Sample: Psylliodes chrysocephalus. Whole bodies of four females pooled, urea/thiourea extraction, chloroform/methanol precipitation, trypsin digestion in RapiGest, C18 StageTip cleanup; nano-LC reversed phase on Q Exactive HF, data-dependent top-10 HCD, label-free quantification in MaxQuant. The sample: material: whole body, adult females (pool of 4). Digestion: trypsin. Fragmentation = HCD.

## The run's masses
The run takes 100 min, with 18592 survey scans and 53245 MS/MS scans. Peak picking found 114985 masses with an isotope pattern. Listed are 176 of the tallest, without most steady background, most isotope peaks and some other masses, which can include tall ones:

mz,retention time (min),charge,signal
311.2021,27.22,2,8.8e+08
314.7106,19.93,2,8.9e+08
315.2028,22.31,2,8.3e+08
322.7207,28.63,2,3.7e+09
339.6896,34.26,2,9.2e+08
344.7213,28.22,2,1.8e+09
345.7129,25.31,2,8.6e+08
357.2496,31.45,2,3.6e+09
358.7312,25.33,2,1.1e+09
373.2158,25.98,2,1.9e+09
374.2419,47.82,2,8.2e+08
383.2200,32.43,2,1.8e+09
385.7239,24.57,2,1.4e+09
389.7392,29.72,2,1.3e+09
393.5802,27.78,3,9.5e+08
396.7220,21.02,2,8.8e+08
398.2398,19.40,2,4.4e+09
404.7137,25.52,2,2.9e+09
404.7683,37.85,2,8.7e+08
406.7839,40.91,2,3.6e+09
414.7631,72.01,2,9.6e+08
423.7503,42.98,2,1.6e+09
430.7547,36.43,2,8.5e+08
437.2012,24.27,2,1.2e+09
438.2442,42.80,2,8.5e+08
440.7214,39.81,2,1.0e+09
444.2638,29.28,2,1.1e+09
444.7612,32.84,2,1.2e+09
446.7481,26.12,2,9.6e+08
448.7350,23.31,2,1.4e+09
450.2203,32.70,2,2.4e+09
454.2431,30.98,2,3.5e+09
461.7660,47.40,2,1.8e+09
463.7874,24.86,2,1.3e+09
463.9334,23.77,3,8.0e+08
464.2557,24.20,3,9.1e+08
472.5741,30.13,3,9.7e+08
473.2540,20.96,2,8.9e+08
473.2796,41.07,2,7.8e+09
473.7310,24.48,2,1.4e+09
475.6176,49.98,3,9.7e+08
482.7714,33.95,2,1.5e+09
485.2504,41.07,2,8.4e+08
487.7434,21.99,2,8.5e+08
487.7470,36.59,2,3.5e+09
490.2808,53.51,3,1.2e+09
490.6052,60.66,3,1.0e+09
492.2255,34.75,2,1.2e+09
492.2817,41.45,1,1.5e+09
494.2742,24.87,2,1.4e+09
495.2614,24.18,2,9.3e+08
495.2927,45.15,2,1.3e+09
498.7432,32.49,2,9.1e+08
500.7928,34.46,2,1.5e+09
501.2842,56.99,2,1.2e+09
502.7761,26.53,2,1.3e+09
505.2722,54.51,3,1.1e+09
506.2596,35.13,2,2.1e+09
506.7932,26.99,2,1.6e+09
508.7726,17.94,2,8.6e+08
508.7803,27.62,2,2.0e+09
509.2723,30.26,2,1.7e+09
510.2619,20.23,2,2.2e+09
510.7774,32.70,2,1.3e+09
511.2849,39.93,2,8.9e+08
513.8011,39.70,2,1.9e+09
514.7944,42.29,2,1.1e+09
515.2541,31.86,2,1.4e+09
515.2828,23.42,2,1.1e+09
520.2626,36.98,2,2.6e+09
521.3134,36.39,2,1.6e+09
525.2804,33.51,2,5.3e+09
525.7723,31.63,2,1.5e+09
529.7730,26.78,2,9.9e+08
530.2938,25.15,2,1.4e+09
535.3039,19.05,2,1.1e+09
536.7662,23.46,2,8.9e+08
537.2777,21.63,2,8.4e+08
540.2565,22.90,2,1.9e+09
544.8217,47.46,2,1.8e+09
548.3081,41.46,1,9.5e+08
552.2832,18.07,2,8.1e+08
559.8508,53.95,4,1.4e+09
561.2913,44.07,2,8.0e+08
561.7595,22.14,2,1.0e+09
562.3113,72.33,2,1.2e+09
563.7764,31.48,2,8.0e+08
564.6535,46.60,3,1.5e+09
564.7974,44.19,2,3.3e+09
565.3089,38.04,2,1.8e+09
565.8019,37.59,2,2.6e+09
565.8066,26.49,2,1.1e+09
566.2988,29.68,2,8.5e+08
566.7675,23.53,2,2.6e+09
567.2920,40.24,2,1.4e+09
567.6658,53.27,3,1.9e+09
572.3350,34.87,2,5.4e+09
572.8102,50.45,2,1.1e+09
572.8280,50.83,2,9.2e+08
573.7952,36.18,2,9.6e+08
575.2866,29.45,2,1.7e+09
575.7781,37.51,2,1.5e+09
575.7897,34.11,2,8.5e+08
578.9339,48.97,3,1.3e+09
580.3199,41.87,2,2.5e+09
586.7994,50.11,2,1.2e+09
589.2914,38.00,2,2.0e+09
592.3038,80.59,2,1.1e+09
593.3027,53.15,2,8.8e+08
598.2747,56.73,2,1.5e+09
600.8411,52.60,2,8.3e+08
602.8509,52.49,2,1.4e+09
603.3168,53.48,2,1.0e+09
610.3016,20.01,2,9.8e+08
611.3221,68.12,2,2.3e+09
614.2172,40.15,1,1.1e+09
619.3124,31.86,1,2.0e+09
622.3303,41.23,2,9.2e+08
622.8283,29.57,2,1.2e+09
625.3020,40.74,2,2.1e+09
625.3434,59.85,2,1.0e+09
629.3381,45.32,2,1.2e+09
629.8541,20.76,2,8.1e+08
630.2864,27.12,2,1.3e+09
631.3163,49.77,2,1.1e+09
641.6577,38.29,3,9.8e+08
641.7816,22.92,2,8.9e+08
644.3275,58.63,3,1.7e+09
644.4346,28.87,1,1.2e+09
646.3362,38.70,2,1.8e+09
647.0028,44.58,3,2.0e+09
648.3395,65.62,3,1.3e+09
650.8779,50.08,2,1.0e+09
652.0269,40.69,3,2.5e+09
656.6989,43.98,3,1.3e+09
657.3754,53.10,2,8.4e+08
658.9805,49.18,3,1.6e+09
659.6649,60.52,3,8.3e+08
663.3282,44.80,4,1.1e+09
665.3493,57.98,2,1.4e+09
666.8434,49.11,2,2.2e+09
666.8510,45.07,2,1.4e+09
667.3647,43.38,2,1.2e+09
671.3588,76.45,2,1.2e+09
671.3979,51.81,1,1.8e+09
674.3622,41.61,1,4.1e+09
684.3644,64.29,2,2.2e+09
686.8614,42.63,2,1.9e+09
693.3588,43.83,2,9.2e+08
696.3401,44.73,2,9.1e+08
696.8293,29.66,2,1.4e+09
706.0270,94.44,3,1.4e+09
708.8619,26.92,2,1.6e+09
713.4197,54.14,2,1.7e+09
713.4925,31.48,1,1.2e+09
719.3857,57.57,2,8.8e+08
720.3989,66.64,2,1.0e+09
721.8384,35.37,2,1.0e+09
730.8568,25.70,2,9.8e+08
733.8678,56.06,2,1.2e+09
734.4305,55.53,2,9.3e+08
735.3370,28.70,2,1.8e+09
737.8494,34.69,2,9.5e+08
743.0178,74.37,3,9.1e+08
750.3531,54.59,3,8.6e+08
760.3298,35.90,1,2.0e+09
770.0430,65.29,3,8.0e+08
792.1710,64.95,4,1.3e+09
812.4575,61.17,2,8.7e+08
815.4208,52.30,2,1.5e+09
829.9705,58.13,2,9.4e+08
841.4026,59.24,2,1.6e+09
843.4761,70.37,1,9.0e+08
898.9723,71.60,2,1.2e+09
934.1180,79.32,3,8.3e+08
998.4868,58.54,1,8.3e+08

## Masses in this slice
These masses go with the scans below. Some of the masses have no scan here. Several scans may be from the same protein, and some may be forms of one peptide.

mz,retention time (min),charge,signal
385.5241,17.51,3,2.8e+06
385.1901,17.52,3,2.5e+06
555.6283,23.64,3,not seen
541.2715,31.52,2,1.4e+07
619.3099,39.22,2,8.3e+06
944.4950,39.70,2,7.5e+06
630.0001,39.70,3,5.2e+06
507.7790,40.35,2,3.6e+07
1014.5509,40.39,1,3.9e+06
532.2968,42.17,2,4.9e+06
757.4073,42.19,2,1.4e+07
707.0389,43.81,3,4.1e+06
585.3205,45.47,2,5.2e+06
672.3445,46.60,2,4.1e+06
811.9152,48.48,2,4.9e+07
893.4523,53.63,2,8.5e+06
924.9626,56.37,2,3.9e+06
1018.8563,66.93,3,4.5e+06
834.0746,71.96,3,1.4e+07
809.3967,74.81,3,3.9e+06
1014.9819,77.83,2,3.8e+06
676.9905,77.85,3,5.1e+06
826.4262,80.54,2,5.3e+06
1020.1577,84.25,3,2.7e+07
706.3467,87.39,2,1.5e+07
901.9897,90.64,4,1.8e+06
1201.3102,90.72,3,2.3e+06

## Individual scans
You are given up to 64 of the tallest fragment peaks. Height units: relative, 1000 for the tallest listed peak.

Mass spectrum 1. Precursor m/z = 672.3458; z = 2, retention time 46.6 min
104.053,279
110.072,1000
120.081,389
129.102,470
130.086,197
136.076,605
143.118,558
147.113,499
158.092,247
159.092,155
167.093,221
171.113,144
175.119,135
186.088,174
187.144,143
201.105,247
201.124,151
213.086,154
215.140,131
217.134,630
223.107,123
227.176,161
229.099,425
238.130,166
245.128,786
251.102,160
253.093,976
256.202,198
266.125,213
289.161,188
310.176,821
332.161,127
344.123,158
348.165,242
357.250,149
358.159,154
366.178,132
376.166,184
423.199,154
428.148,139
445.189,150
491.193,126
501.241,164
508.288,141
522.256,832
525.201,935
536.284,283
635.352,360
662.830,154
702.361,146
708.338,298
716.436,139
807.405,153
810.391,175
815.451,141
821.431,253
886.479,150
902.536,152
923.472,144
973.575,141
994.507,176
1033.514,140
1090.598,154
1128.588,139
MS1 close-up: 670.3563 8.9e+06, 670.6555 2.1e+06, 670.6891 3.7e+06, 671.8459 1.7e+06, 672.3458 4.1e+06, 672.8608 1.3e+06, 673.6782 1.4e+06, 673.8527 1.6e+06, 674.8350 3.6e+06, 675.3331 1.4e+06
Interpreted peaks: 110.07 (imm H); 129.10 (y1-H2O+); 130.09 (y1-NH3+); 136.08 (imm Y); 143.12 (int LG-CO); 147.11 (y1+); 159.09 (imm W); 171.11 (int LG); 213.09 (int PD); 253.09 (b2+); 310.18 (y2+); 348.17 (b3-H2O+); 366.18 (b3+); 423.20 (b4+); 508.29 (a5+); 522.26 (y4+); 536.28 (b5+); 635.35 (b6+); 708.34 (y5+); 807.41 (y6+); 821.43 (b7+); 1033.51 (b9+); 1090.60 (y9+)
Possible peptides: {"HDLGIVWPDYK as its M+1 isotope": "90%"}
Source protein: Saccharopine dehydrogenase (NAD(+), L-glutamate-forming) (PSYICH_LOCUS3870, A0A9P0CQT4)

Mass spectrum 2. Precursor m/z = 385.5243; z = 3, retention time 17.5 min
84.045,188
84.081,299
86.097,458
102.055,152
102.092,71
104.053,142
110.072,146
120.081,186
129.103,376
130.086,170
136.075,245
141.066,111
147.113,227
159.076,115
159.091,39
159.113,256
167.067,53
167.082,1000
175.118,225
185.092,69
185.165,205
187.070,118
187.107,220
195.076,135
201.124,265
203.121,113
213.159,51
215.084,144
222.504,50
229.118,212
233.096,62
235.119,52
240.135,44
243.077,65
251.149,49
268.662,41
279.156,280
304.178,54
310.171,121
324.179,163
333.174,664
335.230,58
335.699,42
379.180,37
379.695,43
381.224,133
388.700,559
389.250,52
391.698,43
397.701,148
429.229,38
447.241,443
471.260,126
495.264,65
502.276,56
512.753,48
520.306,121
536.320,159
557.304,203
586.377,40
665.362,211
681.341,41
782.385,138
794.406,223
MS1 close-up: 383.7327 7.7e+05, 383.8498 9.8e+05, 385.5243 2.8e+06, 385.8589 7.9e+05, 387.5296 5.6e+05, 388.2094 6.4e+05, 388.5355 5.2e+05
Interpreted peaks: 84.05 (imm E-H2O); 84.08 (imm K-NH3); 102.06 (a1+); 104.05 (imm M); 120.08 (imm F); 129.10 (y1-H2O+); 130.09 (y1-NH3+); 147.11 (y1+); 233.10 (a2+); 243.08 (b2-H2O+); 268.66 (y4++); 324.18 (y5-H2O++); 388.70 (y6-H2O++); 389.25 (y3+); 397.70 (y6++); 447.24 (y7++); 536.32 (y4+); 665.36 (y5+); 794.41 (y6+)
Possible peptides: {"EMVEEFNKK as its M+1 isotope": "99%"}
Source protein: Ketimine reductase mu-crystallin (PSYICH_LOCUS1507, A0A9P0CHL8)

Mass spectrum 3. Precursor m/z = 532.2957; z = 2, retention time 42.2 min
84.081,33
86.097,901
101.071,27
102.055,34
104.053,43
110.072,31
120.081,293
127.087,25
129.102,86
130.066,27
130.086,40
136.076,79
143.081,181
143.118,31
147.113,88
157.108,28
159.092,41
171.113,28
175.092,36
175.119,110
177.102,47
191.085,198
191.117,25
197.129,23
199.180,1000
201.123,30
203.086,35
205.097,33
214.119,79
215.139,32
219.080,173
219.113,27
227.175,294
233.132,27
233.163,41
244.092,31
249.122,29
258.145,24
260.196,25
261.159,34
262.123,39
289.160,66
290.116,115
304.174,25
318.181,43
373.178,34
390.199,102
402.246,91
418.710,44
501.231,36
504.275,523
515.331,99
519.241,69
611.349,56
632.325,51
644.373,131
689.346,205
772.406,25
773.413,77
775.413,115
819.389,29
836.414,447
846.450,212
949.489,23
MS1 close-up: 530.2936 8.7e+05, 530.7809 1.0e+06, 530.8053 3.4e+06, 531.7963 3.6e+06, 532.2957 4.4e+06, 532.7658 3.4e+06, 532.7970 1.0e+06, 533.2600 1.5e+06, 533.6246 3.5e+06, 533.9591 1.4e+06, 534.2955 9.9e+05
Interpreted peaks: 84.08 (imm K-NH3); 86.10 (imm L/I); 102.06 (imm E); 120.08 (imm F); 129.10 (y1-H2O+); 130.09 (y1-NH3+); 143.12 (int GL-CO); 147.11 (y1+); 171.11 (int GL); 177.10 (int FG-CO); 199.18 (a2+); 205.10 (int FG); 227.18 (b2+); 233.16 (int IF-CO); 244.09 (int EN); 258.15 (y2-H2O+); 261.16 (int IF); 318.18 (int IFG); 390.20 (y3+); 418.71 (y7++); 501.23 (y4-H2O+); 519.24 (y4+); 632.33 (y5+); 689.35 (y6+); 819.39 (y7-NH3+); 836.41 (y7+)
Possible peptides: {"LIFGLENEK as its M+1 isotope": "99%"}
Source protein: Uncharacterized protein (PSYICH_LOCUS438, A0A9P0CI15)

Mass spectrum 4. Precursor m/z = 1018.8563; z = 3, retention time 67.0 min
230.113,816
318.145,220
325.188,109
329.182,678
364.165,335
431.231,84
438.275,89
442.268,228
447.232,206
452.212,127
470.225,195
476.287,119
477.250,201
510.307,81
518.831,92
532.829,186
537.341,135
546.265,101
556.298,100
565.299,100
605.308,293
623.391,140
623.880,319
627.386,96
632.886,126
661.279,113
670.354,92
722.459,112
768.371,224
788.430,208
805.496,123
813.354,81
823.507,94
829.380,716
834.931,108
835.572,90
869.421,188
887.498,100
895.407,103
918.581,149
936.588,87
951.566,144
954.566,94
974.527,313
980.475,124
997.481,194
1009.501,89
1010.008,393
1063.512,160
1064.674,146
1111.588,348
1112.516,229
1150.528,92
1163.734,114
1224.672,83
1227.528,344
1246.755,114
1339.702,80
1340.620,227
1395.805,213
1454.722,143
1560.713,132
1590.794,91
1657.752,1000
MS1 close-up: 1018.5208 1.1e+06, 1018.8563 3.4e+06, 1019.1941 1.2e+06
Interpreted peaks: 230.11 (b2+); 318.15 (int PGY); 325.19 (int PNL); 329.18 (b3+); 364.17 (y3+); 431.23 (int PGYL); 438.28 (int PNLL); 442.27 (b4+); 476.29 (b9++); 477.25 (y4+); 532.83 (b10++); 537.34 (int PNLLV); 605.31 (y6+); 623.88 (b12-H2O++); 627.39 (b6+); 632.89 (b12++); 768.37 (y7+); 829.38 (y15++); 869.42 (y8+); 951.57 (b9+); 997.48 (y9+); 1112.52 (y10+); 1163.73 (b11+); 1227.53 (y11+); 1246.76 (b12-H2O+); 1340.62 (y12+); 1395.81 (b13+); 1560.71 (y14+); 1657.75 (y15+)
Possible peptides: {"TQVIGKPNLLVTMPGYLDDQTYGALGC(cam)K as its M+2 isotope": "99%"}
Source protein: Ketimine reductase mu-crystallin (PSYICH_LOCUS1507, A0A9P0CHL8)

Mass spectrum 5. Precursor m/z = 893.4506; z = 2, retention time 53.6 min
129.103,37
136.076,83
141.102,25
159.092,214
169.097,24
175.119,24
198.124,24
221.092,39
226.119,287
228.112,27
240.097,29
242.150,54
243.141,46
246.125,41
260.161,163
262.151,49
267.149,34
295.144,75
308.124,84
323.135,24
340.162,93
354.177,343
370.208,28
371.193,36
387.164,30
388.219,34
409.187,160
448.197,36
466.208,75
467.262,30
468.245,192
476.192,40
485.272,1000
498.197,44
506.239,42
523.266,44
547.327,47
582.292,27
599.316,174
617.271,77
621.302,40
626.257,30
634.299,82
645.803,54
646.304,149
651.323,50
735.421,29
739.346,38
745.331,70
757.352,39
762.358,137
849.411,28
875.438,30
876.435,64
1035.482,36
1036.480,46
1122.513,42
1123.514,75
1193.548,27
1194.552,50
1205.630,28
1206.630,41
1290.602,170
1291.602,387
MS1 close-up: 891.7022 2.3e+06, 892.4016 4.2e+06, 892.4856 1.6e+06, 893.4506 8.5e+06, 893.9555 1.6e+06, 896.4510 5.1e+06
Interpreted peaks: none made
Possible peptides: no peptide assigned

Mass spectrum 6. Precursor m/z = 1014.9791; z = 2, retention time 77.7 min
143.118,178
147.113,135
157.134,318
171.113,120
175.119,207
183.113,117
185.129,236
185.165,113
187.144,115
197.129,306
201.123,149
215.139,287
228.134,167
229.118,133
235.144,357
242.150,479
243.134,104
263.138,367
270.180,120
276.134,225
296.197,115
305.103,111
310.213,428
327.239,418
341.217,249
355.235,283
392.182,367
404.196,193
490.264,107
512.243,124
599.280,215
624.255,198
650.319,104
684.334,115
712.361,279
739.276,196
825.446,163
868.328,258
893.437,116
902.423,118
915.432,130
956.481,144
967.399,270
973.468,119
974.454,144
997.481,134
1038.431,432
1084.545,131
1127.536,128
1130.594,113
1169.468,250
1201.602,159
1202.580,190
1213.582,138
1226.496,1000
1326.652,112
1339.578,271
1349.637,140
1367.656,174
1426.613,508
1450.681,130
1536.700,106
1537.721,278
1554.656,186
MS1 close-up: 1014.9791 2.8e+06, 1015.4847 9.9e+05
Interpreted peaks: 175.12 (y1+); 187.14 (a2+); 197.13 (b2-H2O+); 215.14 (b2+); 310.21 (b3-H2O+); 490.26 (int TIFQ); 624.26 (y5+); 739.28 (y6+); 868.33 (y7+); 967.40 (y8+); 1038.43 (y9+); 1169.47 (y10+); 1226.50 (y11+); 1339.58 (y12+); 1426.61 (y13+); 1554.66 (y14+)
Possible peptides: {"ITIFQSLGMAVEDC(cam)AMSR": "99%"}
Source protein: Ketimine reductase mu-crystallin (PSYICH_LOCUS1507, A0A9P0CHL8)

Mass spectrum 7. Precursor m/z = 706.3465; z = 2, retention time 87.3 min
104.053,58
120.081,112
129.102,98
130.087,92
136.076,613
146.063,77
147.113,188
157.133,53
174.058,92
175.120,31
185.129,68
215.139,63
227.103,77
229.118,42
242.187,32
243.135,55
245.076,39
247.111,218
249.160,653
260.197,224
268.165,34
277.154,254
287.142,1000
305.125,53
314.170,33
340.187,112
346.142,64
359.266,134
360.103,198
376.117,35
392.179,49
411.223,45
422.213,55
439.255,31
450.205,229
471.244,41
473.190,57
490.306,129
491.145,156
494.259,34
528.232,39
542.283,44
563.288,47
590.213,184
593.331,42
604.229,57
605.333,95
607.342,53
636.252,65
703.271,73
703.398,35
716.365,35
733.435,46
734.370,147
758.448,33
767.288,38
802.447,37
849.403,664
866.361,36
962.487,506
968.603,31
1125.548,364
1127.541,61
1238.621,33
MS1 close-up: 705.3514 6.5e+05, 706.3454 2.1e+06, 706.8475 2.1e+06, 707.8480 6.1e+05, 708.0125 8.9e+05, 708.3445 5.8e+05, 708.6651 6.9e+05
Interpreted peaks: 104.05 (imm M); 129.10 (y1-H2O+); 130.09 (y1-NH3+); 136.08 (imm Y); 146.06 (a1+); 147.11 (y1+); 174.06 (b1+); 229.12 (int ID); 242.19 (y2-H2O+); 245.08 (int DE); 249.16 (int IY-CO); 260.20 (y2+); 277.15 (int IY); 287.14 (b2+); 346.14 (int DMV); 359.27 (y3+); 360.10 (int DED); 376.12 (int EDM); 392.18 (int YID); 422.21 (a3+); 450.21 (b3+); 473.19 (int IDED); 490.31 (y4+); 491.15 (int DEDM); 563.29 (b4+); 605.33 (y5+); 716.37 (y6-H2O+); 734.37 (y6+); 849.40 (y7+); 962.49 (y8+); 1125.55 (y9+)
Possible peptides: {"(ac)-MIYIDEDMVLK": "99%"}
Source protein: Ketimine reductase mu-crystallin (PSYICH_LOCUS1507, A0A9P0CHL8)

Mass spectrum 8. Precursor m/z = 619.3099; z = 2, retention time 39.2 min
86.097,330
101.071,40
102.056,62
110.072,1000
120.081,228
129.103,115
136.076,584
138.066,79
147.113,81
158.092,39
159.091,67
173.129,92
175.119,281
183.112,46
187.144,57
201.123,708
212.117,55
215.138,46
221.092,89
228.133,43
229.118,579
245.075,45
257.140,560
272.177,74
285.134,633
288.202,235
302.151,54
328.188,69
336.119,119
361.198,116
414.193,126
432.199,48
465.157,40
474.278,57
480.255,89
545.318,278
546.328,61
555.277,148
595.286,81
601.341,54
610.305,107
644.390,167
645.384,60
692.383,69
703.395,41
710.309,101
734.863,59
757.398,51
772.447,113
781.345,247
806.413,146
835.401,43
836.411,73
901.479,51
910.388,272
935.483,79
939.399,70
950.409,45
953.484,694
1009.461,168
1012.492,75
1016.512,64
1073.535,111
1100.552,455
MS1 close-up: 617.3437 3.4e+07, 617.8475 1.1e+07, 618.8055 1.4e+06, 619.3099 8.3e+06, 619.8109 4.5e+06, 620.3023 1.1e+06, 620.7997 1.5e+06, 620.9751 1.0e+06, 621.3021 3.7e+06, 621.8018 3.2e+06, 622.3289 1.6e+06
Interpreted peaks: 86.10 (imm L/I); 101.07 (imm Q); 102.06 (imm E); 110.07 (imm H); 120.08 (imm F); 158.09 (y1-NH3+); 175.12 (y1+); 257.14 (a2+); 285.13 (b2+); 288.20 (y2+); 414.19 (b3-H2O+); 432.20 (b3+); 610.31 (prec-H2O++); 806.41 (y6+); 950.41 (b7+); 953.48 (y7+); 1100.55 (y8+)
Possible peptides: {"HFFNFQEIR": "99%"}
Source protein: Ketimine reductase mu-crystallin (PSYICH_LOCUS1507, A0A9P0CHL8)

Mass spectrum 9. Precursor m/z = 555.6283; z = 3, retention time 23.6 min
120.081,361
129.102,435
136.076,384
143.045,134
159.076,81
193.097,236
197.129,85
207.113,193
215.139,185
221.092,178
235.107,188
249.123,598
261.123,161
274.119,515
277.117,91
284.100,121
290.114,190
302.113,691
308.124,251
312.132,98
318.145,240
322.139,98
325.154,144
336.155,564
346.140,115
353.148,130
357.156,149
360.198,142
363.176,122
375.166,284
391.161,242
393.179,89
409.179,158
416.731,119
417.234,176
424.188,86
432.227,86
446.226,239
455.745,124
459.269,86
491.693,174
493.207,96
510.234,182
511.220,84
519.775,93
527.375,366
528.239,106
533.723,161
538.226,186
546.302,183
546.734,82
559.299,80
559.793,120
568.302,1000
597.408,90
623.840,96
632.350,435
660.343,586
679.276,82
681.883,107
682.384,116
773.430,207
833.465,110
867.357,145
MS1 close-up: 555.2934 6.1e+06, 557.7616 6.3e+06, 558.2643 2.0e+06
Interpreted peaks: 274.12 (a2+); 284.10 (b2-H2O+); 302.11 (b2+); 360.20 (y4+); 363.18 (int PGAH); 446.23 (b8++); 455.75 (y9++); 459.27 (y5+); 519.78 (y11++); 546.30 (y6+); 559.30 (y12-H2O++); 559.79 (b10++); 568.30 (y12++); 623.84 (y13-NH3++); 632.35 (y13++); 660.34 (y7+); 681.88 (y14++); 682.38 (y14++ iso1); 773.43 (y8+)
Possible peptides: {"DWVKPGAHINSVGAGR as its M+1 isotope": "99%"}
Source protein: Ketimine reductase mu-crystallin (PSYICH_LOCUS1507, A0A9P0CHL8)

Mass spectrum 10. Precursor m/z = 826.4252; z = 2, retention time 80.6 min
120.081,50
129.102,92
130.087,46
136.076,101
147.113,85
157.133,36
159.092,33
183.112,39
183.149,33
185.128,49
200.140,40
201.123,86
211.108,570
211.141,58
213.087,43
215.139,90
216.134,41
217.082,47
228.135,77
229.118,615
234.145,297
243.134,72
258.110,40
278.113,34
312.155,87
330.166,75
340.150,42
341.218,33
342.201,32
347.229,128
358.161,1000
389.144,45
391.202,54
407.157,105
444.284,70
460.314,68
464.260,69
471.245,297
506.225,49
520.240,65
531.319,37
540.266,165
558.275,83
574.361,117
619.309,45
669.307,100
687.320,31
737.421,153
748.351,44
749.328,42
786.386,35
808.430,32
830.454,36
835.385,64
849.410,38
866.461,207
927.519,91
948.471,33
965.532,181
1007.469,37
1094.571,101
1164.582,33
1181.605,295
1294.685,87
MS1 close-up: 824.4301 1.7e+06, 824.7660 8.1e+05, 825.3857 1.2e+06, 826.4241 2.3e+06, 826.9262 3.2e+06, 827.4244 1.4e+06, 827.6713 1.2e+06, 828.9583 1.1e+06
Interpreted peaks: 129.10 (y1-H2O+); 130.09 (y1-NH3+); 136.08 (imm Y); 147.11 (y1+); 200.14 (int NL-CO); 201.12 (a2+); 211.11 (b2-H2O+); 215.14 (int EL-CO); 216.13 (y2-H2O+); 217.08 (int SE); 228.14 (int NL); 229.12 (b2+); 234.15 (y2+); 243.13 (int EL); 278.11 (int YN); 330.17 (a3+); 340.15 (b3-H2O+); 341.22 (int NLI); 342.20 (int VEL); 347.23 (y3+); 358.16 (b3+); 389.14 (int EYN-H2O); 407.16 (int EYN); 460.31 (y4+); 471.25 (b4+); 506.23 (int VEYN); 520.24 (int EYNL); 540.27 (b5-H2O+); 558.28 (b5+); 574.36 (y5+); 669.31 (b6-H2O+); 687.32 (b6+); 737.42 (y6+); 786.39 (b7+); 866.46 (y7+); 965.53 (y8+); 1094.57 (y9+); 1164.58 (y10-NH3+); 1181.61 (y10+); 1294.69 (y11+)
Possible peptides: {"(ac)-SVELSEVEYNLISK": "99%"}
Source protein: CHK kinase-like domain-containing protein (PSYICH_LOCUS3043, A0A9P0G4P8)

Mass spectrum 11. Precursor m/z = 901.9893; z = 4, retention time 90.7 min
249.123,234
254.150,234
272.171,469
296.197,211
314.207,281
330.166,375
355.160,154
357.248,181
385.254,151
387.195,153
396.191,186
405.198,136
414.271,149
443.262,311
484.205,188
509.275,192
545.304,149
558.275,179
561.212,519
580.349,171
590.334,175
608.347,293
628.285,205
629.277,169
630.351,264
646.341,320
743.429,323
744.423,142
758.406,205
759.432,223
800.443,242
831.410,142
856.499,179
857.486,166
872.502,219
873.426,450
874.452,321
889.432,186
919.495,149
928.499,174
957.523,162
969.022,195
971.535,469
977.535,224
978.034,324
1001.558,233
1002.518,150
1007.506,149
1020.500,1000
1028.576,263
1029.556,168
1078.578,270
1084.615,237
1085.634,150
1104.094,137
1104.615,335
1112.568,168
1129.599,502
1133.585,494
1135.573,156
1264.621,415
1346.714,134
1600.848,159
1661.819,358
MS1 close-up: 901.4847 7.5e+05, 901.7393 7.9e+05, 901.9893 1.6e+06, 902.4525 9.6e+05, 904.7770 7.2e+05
Interpreted peaks: 296.20 (b3-H2O+); 314.21 (b3+); 357.25 (y3+); 396.19 (int TFF); 414.27 (y4+); 443.26 (b4-H2O+); 580.35 (a5+); 590.33 (b5-H2O+); 608.35 (b5+); 758.41 (y7+); 873.43 (y8+); 919.50 (b17-NH3++); 969.02 (b18-NH3++); 977.54 (b18++); 978.03 (b18++ iso1); 1007.51 (b9+); 1020.50 (y9+); 1104.09 (b21-H2O++); 1104.62 (b21-NH3++); 1133.59 (y10+); 1264.62 (y11+)
Possible peptides: {"LVTFFPTNSDLPKPLPSVLASIMLFDENTGLPK as its M+3 isotope": "85%"}
Source protein: Ketimine reductase mu-crystallin (PSYICH_LOCUS1507, A0A9P0CHL8)

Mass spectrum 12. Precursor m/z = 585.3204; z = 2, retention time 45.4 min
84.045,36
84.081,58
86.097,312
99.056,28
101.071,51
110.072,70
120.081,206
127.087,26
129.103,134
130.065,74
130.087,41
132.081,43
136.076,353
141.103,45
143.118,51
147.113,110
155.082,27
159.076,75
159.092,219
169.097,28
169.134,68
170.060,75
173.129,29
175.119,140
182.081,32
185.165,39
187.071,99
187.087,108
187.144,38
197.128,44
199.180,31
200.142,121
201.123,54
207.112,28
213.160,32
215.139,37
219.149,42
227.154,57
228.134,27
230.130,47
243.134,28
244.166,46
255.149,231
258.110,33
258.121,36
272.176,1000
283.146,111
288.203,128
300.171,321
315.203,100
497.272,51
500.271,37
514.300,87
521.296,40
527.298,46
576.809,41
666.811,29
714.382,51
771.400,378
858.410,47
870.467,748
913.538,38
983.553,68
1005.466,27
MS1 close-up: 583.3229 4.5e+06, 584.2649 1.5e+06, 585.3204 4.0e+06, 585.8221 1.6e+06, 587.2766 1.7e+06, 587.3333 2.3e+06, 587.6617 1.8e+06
Interpreted peaks: 84.05 (imm E-H2O); 86.10 (imm L/I); 141.10 (int AP-CO); 159.08 (int GE-CO); 159.09 (imm W); 169.10 (int AP); 175.12 (y1+); 185.17 (int IV-CO); 187.07 (int GE); 213.16 (int IV); 215.14 (int EI-CO); 243.13 (int EI); 258.11 (int GEA); 272.18 (a2+); 288.20 (y2+); 300.17 (b2+); 497.27 (y4-NH3+); 514.30 (y4+); 576.81 (prec-NH3++); 714.38 (y6+); 771.40 (y7+); 870.47 (y8+); 983.55 (y9+)
Possible peptides: {"WIVGEAPEIR": "99%"}
Source protein: Pyruvate dehydrogenase phosphatase regulatory subunit, mitochondrial (PSYICH_LOCUS2631, A0A9P0CGL9)

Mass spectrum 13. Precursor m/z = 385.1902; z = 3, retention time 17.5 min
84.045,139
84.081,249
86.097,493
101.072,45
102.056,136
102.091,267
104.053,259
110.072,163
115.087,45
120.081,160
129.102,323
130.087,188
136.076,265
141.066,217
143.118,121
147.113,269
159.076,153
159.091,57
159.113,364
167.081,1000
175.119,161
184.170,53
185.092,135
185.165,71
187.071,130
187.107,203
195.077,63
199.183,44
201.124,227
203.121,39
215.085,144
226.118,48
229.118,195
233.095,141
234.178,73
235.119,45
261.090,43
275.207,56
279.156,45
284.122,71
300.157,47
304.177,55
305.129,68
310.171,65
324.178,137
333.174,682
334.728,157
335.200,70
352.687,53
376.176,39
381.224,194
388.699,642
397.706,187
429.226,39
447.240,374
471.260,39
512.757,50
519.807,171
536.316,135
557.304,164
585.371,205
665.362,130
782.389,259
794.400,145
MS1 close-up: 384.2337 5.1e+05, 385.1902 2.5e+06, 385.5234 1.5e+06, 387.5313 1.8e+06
Interpreted peaks: 84.05 (imm E-H2O); 84.08 (imm K-NH3); 102.06 (a1+); 104.05 (imm M); 120.08 (imm F); 129.10 (y1-H2O+); 130.09 (y1-NH3+); 147.11 (y1+); 233.10 (a2+); 261.09 (b2+); 275.21 (y2+); 324.18 (y5-H2O++); 388.70 (y6-H2O++); 397.71 (y6++); 447.24 (y7++); 512.76 (y8++); 536.32 (y4+); 665.36 (y5+); 794.40 (y6+)
Possible peptides: {"EMVEEFNKK": "99%"}
Source protein: Ketimine reductase mu-crystallin (PSYICH_LOCUS1507, A0A9P0CHL8)

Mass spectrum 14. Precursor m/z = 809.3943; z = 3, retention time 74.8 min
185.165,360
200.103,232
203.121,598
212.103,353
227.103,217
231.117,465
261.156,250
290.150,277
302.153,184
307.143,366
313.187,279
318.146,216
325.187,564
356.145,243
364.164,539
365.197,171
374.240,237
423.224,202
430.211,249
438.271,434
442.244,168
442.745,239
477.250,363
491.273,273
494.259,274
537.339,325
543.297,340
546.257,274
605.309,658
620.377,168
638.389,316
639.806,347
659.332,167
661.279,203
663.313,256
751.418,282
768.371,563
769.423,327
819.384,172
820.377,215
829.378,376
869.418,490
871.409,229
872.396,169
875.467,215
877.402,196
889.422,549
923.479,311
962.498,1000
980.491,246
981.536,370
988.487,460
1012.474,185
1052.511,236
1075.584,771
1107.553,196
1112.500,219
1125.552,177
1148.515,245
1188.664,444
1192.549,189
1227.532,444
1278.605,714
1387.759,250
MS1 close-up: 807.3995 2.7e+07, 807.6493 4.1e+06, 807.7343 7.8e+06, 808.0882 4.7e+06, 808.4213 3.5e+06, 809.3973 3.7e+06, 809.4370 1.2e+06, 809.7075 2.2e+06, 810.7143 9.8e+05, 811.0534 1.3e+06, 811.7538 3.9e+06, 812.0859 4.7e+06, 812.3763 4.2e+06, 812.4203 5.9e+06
Interpreted peaks: 212.10 (b2+); 307.14 (y2+); 318.15 (int PGY); 325.19 (b3+); 364.16 (y3+); 438.27 (b4+); 477.25 (y4+); 537.34 (b5+); 546.26 (int PGYLD); 605.31 (y6+); 620.38 (b6-H2O+); 638.39 (b6+); 661.28 (int PGYLDD); 751.42 (b7-H2O+); 768.37 (y7+); 769.42 (b7+); 820.38 (y15-H2O++); 829.38 (y15++); 869.42 (y8+); 1112.50 (y10+); 1227.53 (y11+)
Possible peptides: {"PNLLVTMPGYLDDQTYGALGC(cam)K": "99%"}
Source protein: Ketimine reductase mu-crystallin (PSYICH_LOCUS1507, A0A9P0CHL8)

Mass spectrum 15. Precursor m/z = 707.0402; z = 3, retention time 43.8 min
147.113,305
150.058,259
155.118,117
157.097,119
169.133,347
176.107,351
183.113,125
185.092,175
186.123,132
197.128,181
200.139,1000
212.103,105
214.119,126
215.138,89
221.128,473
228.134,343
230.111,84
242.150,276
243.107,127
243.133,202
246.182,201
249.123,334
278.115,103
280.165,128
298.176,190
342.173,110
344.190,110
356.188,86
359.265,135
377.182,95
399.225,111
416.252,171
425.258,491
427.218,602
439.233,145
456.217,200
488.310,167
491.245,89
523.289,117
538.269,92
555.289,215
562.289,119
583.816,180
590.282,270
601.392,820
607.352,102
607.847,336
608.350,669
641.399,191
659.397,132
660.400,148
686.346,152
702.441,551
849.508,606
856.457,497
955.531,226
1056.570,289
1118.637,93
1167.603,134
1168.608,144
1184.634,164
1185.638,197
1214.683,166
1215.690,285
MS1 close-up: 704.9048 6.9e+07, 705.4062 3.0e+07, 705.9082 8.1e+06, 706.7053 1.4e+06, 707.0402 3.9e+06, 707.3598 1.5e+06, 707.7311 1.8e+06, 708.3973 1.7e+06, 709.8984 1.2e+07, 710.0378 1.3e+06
Interpreted peaks: none made
Possible peptides: unknown

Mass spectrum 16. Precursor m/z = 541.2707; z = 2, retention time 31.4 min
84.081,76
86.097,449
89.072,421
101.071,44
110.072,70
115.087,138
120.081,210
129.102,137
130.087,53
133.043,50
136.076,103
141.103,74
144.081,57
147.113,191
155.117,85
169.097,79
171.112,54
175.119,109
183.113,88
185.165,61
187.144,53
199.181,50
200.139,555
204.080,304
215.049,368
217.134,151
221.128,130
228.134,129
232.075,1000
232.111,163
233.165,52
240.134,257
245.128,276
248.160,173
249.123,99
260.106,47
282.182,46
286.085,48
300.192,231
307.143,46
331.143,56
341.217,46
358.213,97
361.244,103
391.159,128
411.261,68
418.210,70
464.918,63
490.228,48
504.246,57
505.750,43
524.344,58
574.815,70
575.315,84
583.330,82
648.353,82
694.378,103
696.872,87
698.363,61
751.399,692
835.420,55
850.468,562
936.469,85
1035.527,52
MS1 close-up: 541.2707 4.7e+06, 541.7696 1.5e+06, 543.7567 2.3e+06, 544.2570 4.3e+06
Interpreted peaks: 84.08 (imm K-NH3); 86.10 (imm L/I); 120.08 (imm F); 129.10 (y1-H2O+); 130.09 (y1-NH3+); 133.04 (imm C(cam)); 147.11 (y1+); 204.08 (a2+); 232.08 (b2+); 232.11 (int C(cam)V-CO); 248.16 (y2+); 260.11 (int C(cam)V); 331.14 (b3+); 361.24 (y3+); 391.16 (int GGFE); 505.75 (y9++); 694.38 (y6+); 751.40 (y7+); 850.47 (y8+)
Possible peptides: {"AC(cam)VGGFEITK": "99%"}
Source protein: Ketimine reductase mu-crystallin (PSYICH_LOCUS1507, A0A9P0CHL8)
Another precursor seems to contribute: NIPFIVTHDGHTLR, charge 3, m/z 540.63; its peaks: 175.12 (y1+); 228.13 (b2+); 583.33 (y5+); 698.36 (y6+); 835.42 (y7+); 936.47 (y8+); 1035.53 (y9+)

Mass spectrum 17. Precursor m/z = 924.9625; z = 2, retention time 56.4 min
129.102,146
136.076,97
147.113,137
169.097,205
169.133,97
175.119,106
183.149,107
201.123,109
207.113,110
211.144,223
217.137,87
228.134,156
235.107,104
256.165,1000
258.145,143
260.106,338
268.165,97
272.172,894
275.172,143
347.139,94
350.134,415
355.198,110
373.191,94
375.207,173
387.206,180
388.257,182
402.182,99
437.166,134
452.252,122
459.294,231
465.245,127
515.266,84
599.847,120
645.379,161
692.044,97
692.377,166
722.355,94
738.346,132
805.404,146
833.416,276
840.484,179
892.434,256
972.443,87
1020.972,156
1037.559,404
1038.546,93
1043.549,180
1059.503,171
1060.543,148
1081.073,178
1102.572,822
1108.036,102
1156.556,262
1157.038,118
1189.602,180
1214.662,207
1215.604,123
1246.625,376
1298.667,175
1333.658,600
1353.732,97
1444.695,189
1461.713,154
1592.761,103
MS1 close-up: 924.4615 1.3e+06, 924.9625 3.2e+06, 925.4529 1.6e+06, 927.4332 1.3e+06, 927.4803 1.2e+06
Interpreted peaks: 129.10 (y1-H2O+); 147.11 (y1+); 183.15 (int PL-CO); 201.12 (int LS); 211.14 (int PL); 256.17 (b3+); 258.15 (y2-NH3+); 260.11 (int MQ); 275.17 (y2+); 347.14 (int MQS); 355.20 (int GSPL); 373.19 (int IMQ); 387.21 (b4+); 388.26 (y3+); 459.29 (y4+); 515.27 (b5+); 645.38 (y5+); 722.36 (y13-H2O++); 805.40 (y6+); 892.43 (y7+); 1102.57 (y9+); 1189.60 (y10+); 1246.63 (y11+); 1333.66 (y12+); 1444.70 (y13-NH3+); 1461.71 (y13+); 1592.76 (y14+)
Possible peptides: {"AAIMQSGSPLSC(cam)WALQK as its M+1 isotope": "99%"}
Source protein: Carboxylesterase type B domain-containing protein (PSYICH_LOCUS6585, A0A9P0CVS5)

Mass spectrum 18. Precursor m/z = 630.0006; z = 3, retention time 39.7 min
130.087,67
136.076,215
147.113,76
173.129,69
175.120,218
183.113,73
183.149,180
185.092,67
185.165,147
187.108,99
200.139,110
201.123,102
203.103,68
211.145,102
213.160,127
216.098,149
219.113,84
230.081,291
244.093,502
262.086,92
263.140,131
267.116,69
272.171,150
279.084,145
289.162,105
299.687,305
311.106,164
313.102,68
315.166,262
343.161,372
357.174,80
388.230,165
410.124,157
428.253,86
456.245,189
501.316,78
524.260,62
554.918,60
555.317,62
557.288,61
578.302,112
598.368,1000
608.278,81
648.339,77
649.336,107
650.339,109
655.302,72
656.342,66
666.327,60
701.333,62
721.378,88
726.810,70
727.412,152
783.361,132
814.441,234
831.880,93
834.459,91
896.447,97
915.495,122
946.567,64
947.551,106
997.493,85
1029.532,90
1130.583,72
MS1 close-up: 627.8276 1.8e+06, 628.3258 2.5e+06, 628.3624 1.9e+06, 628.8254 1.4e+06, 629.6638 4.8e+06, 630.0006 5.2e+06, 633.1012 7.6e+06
Interpreted peaks: 173.13 (int VT-CO); 175.12 (y1+); 183.11 (int VT-H2O); 183.15 (int PI-CO); 185.09 (int TT-H2O); 185.17 (int VI-CO); 201.12 (int VT); 203.10 (int TT); 211.15 (int PI); 213.16 (int VI); 216.10 (a3+); 244.09 (b3+); 289.16 (y2+); 299.69 (y5++); 315.17 (a4+); 343.16 (b4+); 388.23 (y3+); 428.25 (a5+); 456.25 (b5+); 501.32 (y4+); 555.32 (b6+); 598.37 (y5+); 727.41 (y6+); 814.44 (y7+); 915.50 (y8+); 1029.53 (y9+); 1130.58 (y10+)
Possible peptides: {"GADVIVTTTNTSEPIVNR as its M+1 isotope": "99%"}
Source protein: Ketimine reductase mu-crystallin (PSYICH_LOCUS1507, A0A9P0CHL8)

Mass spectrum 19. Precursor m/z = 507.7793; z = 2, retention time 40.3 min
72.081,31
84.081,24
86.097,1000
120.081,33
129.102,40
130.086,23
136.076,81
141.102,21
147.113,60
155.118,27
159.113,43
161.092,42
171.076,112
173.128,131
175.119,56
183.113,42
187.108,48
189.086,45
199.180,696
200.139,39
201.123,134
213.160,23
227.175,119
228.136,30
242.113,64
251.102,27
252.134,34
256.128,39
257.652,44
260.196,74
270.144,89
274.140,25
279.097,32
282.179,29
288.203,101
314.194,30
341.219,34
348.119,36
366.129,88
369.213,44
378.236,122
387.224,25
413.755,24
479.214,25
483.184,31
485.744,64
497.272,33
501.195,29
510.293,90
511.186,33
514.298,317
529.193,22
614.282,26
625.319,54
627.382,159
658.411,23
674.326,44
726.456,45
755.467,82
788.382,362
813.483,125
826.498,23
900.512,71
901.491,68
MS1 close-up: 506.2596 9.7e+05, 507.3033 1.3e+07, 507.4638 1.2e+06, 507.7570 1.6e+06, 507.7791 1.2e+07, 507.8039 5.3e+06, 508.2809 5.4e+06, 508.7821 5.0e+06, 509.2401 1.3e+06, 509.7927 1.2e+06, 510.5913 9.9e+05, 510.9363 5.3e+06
Interpreted peaks: 84.08 (imm K-NH3); 86.10 (imm L/I); 129.10 (y1-H2O+); 130.09 (y1-NH3+); 136.08 (imm Y); 147.11 (y1+); 199.18 (a2+); 227.18 (b2+); 251.10 (int SY); 260.20 (y2+); 279.10 (int YD); 348.12 (int YDS-H2O); 366.13 (int YDS); 479.21 (int IYDS); 510.29 (y4+); 529.19 (int YDSY); 625.32 (y5+); 788.38 (y6+)
Possible peptides: {"LIYDSYLK": "95%"}
Source protein: Ketimine reductase mu-crystallin (PSYICH_LOCUS1507, A0A9P0CHL8)
Another precursor seems to contribute: LSSVLPEIR, charge 2, m/z 507.30; its peaks: 175.12 (y1+); 201.12 (b2+); 288.20 (y2+); 387.22 (b4+); 514.30 (y4+); 627.38 (y5+); 726.46 (y6+); 813.48 (y7+); 900.51 (y8+)

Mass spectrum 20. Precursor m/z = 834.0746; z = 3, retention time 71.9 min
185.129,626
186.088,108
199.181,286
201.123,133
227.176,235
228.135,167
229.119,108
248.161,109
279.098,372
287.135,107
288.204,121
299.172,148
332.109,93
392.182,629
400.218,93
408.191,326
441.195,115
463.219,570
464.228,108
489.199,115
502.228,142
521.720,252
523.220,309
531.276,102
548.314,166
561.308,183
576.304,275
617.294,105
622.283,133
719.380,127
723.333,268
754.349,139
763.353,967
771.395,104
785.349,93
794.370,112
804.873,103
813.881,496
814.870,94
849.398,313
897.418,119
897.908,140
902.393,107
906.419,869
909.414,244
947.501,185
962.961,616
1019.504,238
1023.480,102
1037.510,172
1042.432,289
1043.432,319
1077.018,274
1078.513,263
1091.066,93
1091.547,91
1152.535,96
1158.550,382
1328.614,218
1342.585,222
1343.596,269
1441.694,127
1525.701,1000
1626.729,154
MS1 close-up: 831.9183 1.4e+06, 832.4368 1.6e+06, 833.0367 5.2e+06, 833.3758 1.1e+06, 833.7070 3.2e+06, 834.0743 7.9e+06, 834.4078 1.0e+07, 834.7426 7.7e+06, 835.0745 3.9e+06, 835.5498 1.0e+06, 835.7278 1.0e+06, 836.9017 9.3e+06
Interpreted peaks: none made
Possible peptides: no peptide assigned

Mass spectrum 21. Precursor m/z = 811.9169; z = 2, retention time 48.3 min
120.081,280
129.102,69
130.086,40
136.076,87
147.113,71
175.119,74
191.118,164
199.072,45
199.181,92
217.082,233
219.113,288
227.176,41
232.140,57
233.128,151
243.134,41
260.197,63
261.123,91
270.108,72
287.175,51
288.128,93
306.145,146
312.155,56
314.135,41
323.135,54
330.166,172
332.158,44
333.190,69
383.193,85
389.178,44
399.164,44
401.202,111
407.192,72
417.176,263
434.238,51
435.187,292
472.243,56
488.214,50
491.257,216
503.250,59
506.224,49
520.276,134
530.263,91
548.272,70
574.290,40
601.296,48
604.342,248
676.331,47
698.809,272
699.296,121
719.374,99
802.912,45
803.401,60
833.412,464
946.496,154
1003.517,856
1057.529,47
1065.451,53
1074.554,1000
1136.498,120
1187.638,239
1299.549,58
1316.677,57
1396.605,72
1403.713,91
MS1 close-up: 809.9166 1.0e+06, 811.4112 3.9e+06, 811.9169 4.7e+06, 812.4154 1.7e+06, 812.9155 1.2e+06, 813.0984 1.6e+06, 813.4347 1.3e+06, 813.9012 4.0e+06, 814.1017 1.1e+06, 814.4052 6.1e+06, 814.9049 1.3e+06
Interpreted peaks: 120.08 (imm F); 175.12 (y1+); 191.12 (a2+); 199.07 (int SE-H2O); 217.08 (int SE); 219.11 (b2+); 232.14 (y2+); 243.13 (int EI); 306.15 (b3+); 312.16 (int SEI-H2O); 330.17 (int SEI); 333.19 (y3+); 401.20 (int ASEI); 407.19 (a4+); 417.18 (b4-H2O+); 434.24 (y4+); 435.19 (b4+); 491.26 (y5+); 520.28 (a5+); 530.26 (b5-H2O+); 548.27 (b5+); 601.30 (b6-H2O+); 604.34 (y6+); 676.33 (b7+); 719.37 (y7+); 833.41 (y8+); 946.50 (y9+); 1003.52 (y10+); 1057.53 (y11-NH3+); 1074.55 (y11+); 1187.64 (y12+); 1316.68 (y13+); 1403.71 (y14+)
Possible peptides: {"FASEIAGINDLGTTGR as its M+1 isotope": "90%"}
Source protein: NADH-ubiquinone oxidoreductase 75 kDa subunit, mitochondrial (PSYICH_LOCUS8781, A0A9P0D0V9)

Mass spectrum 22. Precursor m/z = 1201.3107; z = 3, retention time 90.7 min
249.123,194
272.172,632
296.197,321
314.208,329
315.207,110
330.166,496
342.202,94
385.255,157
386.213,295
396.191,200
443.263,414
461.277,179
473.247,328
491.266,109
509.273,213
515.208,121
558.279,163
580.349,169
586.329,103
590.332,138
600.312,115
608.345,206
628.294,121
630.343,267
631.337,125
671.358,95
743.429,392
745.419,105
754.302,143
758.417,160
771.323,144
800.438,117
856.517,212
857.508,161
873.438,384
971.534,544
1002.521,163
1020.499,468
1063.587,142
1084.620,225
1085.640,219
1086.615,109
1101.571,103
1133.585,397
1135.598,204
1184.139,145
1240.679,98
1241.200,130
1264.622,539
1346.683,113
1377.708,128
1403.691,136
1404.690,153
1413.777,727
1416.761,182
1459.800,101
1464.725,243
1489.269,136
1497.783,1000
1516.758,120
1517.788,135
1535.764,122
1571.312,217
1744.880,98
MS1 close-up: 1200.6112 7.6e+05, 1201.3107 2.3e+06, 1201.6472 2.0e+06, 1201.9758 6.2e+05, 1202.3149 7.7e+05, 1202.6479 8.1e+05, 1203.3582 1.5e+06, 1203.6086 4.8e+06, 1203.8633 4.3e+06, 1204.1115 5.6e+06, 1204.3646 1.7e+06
Interpreted peaks: 249.12 (int TF); 296.20 (b3-H2O+); 314.21 (b3+); 396.19 (int TFF); 443.26 (b4-H2O+); 461.28 (b4+); 515.21 (int PTNSD); 558.28 (y10-H2O++); 580.35 (a5+); 590.33 (b5-H2O+); 608.35 (b5+); 628.29 (int PTNSDL); 758.42 (y7+); 873.44 (y8+); 1020.50 (y9+); 1133.59 (y10+); 1184.14 (y22++); 1240.68 (y23++); 1264.62 (y11+); 1377.71 (y12+); 1413.78 (b26-H2O++); 1464.73 (y13+); 1489.27 (y28-NH3++); 1497.78 (y28++); 1517.79 (y14-H2O+); 1535.76 (y14+); 1571.31 (y29++)
Possible peptides: {"LVTFFPTNSDLPKPLPSVLASIMLFDENTGLPK": "90%"}
Source protein: Ketimine reductase mu-crystallin (PSYICH_LOCUS1507, A0A9P0CHL8)

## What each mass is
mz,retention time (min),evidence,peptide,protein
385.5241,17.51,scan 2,EMVEEFNKK as its M+1 isotope,Ketimine reductase mu-crystallin (A0A9P0CHL8)
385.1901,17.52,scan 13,EMVEEFNKK,Ketimine reductase mu-crystallin (A0A9P0CHL8)
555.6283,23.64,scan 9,DWVKPGAHINSVGAGR as its M+1 isotope,Ketimine reductase mu-crystallin (A0A9P0CHL8)
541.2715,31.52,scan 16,AC(cam)VGGFEITK,Ketimine reductase mu-crystallin (A0A9P0CHL8)
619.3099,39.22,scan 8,HFFNFQEIR,Ketimine reductase mu-crystallin (A0A9P0CHL8)
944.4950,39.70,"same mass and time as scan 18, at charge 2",GADVIVTTTNTSEPIVNR as its M+1 isotope,Ketimine reductase mu-crystallin (A0A9P0CHL8)
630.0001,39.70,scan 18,GADVIVTTTNTSEPIVNR as its M+1 isotope,Ketimine reductase mu-crystallin (A0A9P0CHL8)
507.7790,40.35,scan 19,LIYDSYLK,Ketimine reductase mu-crystallin (A0A9P0CHL8)
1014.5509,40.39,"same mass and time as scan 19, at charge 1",LIYDSYLK,Ketimine reductase mu-crystallin (A0A9P0CHL8)
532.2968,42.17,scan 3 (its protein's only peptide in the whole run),LIFGLENEK as its M+1 isotope,Uncharacterized protein (A0A9P0CI15) (rests on one peptide)
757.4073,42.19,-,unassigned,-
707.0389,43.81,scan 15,unassigned,-
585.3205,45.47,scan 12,WIVGEAPEIR,"Pyruvate dehydrogenase phosphatase regulatory subunit, mitochondrial (A0A9P0CGL9)"
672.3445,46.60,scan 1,HDLGIVWPDYK as its M+1 isotope,"Saccharopine dehydrogenase (NAD(+), L-glutamate-forming) (A0A9P0CQT4)"
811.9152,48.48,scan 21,FASEIAGINDLGTTGR as its M+1 isotope,"NADH-ubiquinone oxidoreductase 75 kDa subunit, mitochondrial (A0A9P0D0V9)"
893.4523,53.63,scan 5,unassigned,-
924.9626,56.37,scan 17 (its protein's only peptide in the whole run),AAIMQSGSPLSC(cam)WALQK as its M+1 isotope,Carboxylesterase type B domain-containing protein (A0A9P0CVS5) (rests on one peptide)
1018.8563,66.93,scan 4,TQVIGKPNLLVTMPGYLDDQTYGALGC(cam)K as its M+2 isotope,Ketimine reductase mu-crystallin (A0A9P0CHL8)
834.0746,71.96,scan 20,unassigned,-
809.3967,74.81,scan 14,PNLLVTMPGYLDDQTYGALGC(cam)K,Ketimine reductase mu-crystallin (A0A9P0CHL8)
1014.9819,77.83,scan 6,ITIFQSLGMAVEDC(cam)AMSR,Ketimine reductase mu-crystallin (A0A9P0CHL8)
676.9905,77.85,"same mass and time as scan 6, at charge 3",ITIFQSLGMAVEDC(cam)AMSR,Ketimine reductase mu-crystallin (A0A9P0CHL8)
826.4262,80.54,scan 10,(ac)-SVELSEVEYNLISK,CHK kinase-like domain-containing protein (A0A9P0G4P8)
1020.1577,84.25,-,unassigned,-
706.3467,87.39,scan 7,(ac)-MIYIDEDMVLK,Ketimine reductase mu-crystallin (A0A9P0CHL8)
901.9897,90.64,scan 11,LVTFFPTNSDLPKPLPSVLASIMLFDENTGLPK as its M+3 isotope,Ketimine reductase mu-crystallin (A0A9P0CHL8)
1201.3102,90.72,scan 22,LVTFFPTNSDLPKPLPSVLASIMLFDENTGLPK,Ketimine reductase mu-crystallin (A0A9P0CHL8)

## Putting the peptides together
- Scans 2, 4, 6, 7, 8, 9, 11, 13, 14, 16, 18, 19 and 22: 11 peptides of Ketimine reductase mu-crystallin (PSYICH_LOCUS1507, A0A9P0CHL8). These scans cover residues 1-11, 42-112, 155-163, 174-182, 200-233 and 291-316 of its 320 residues.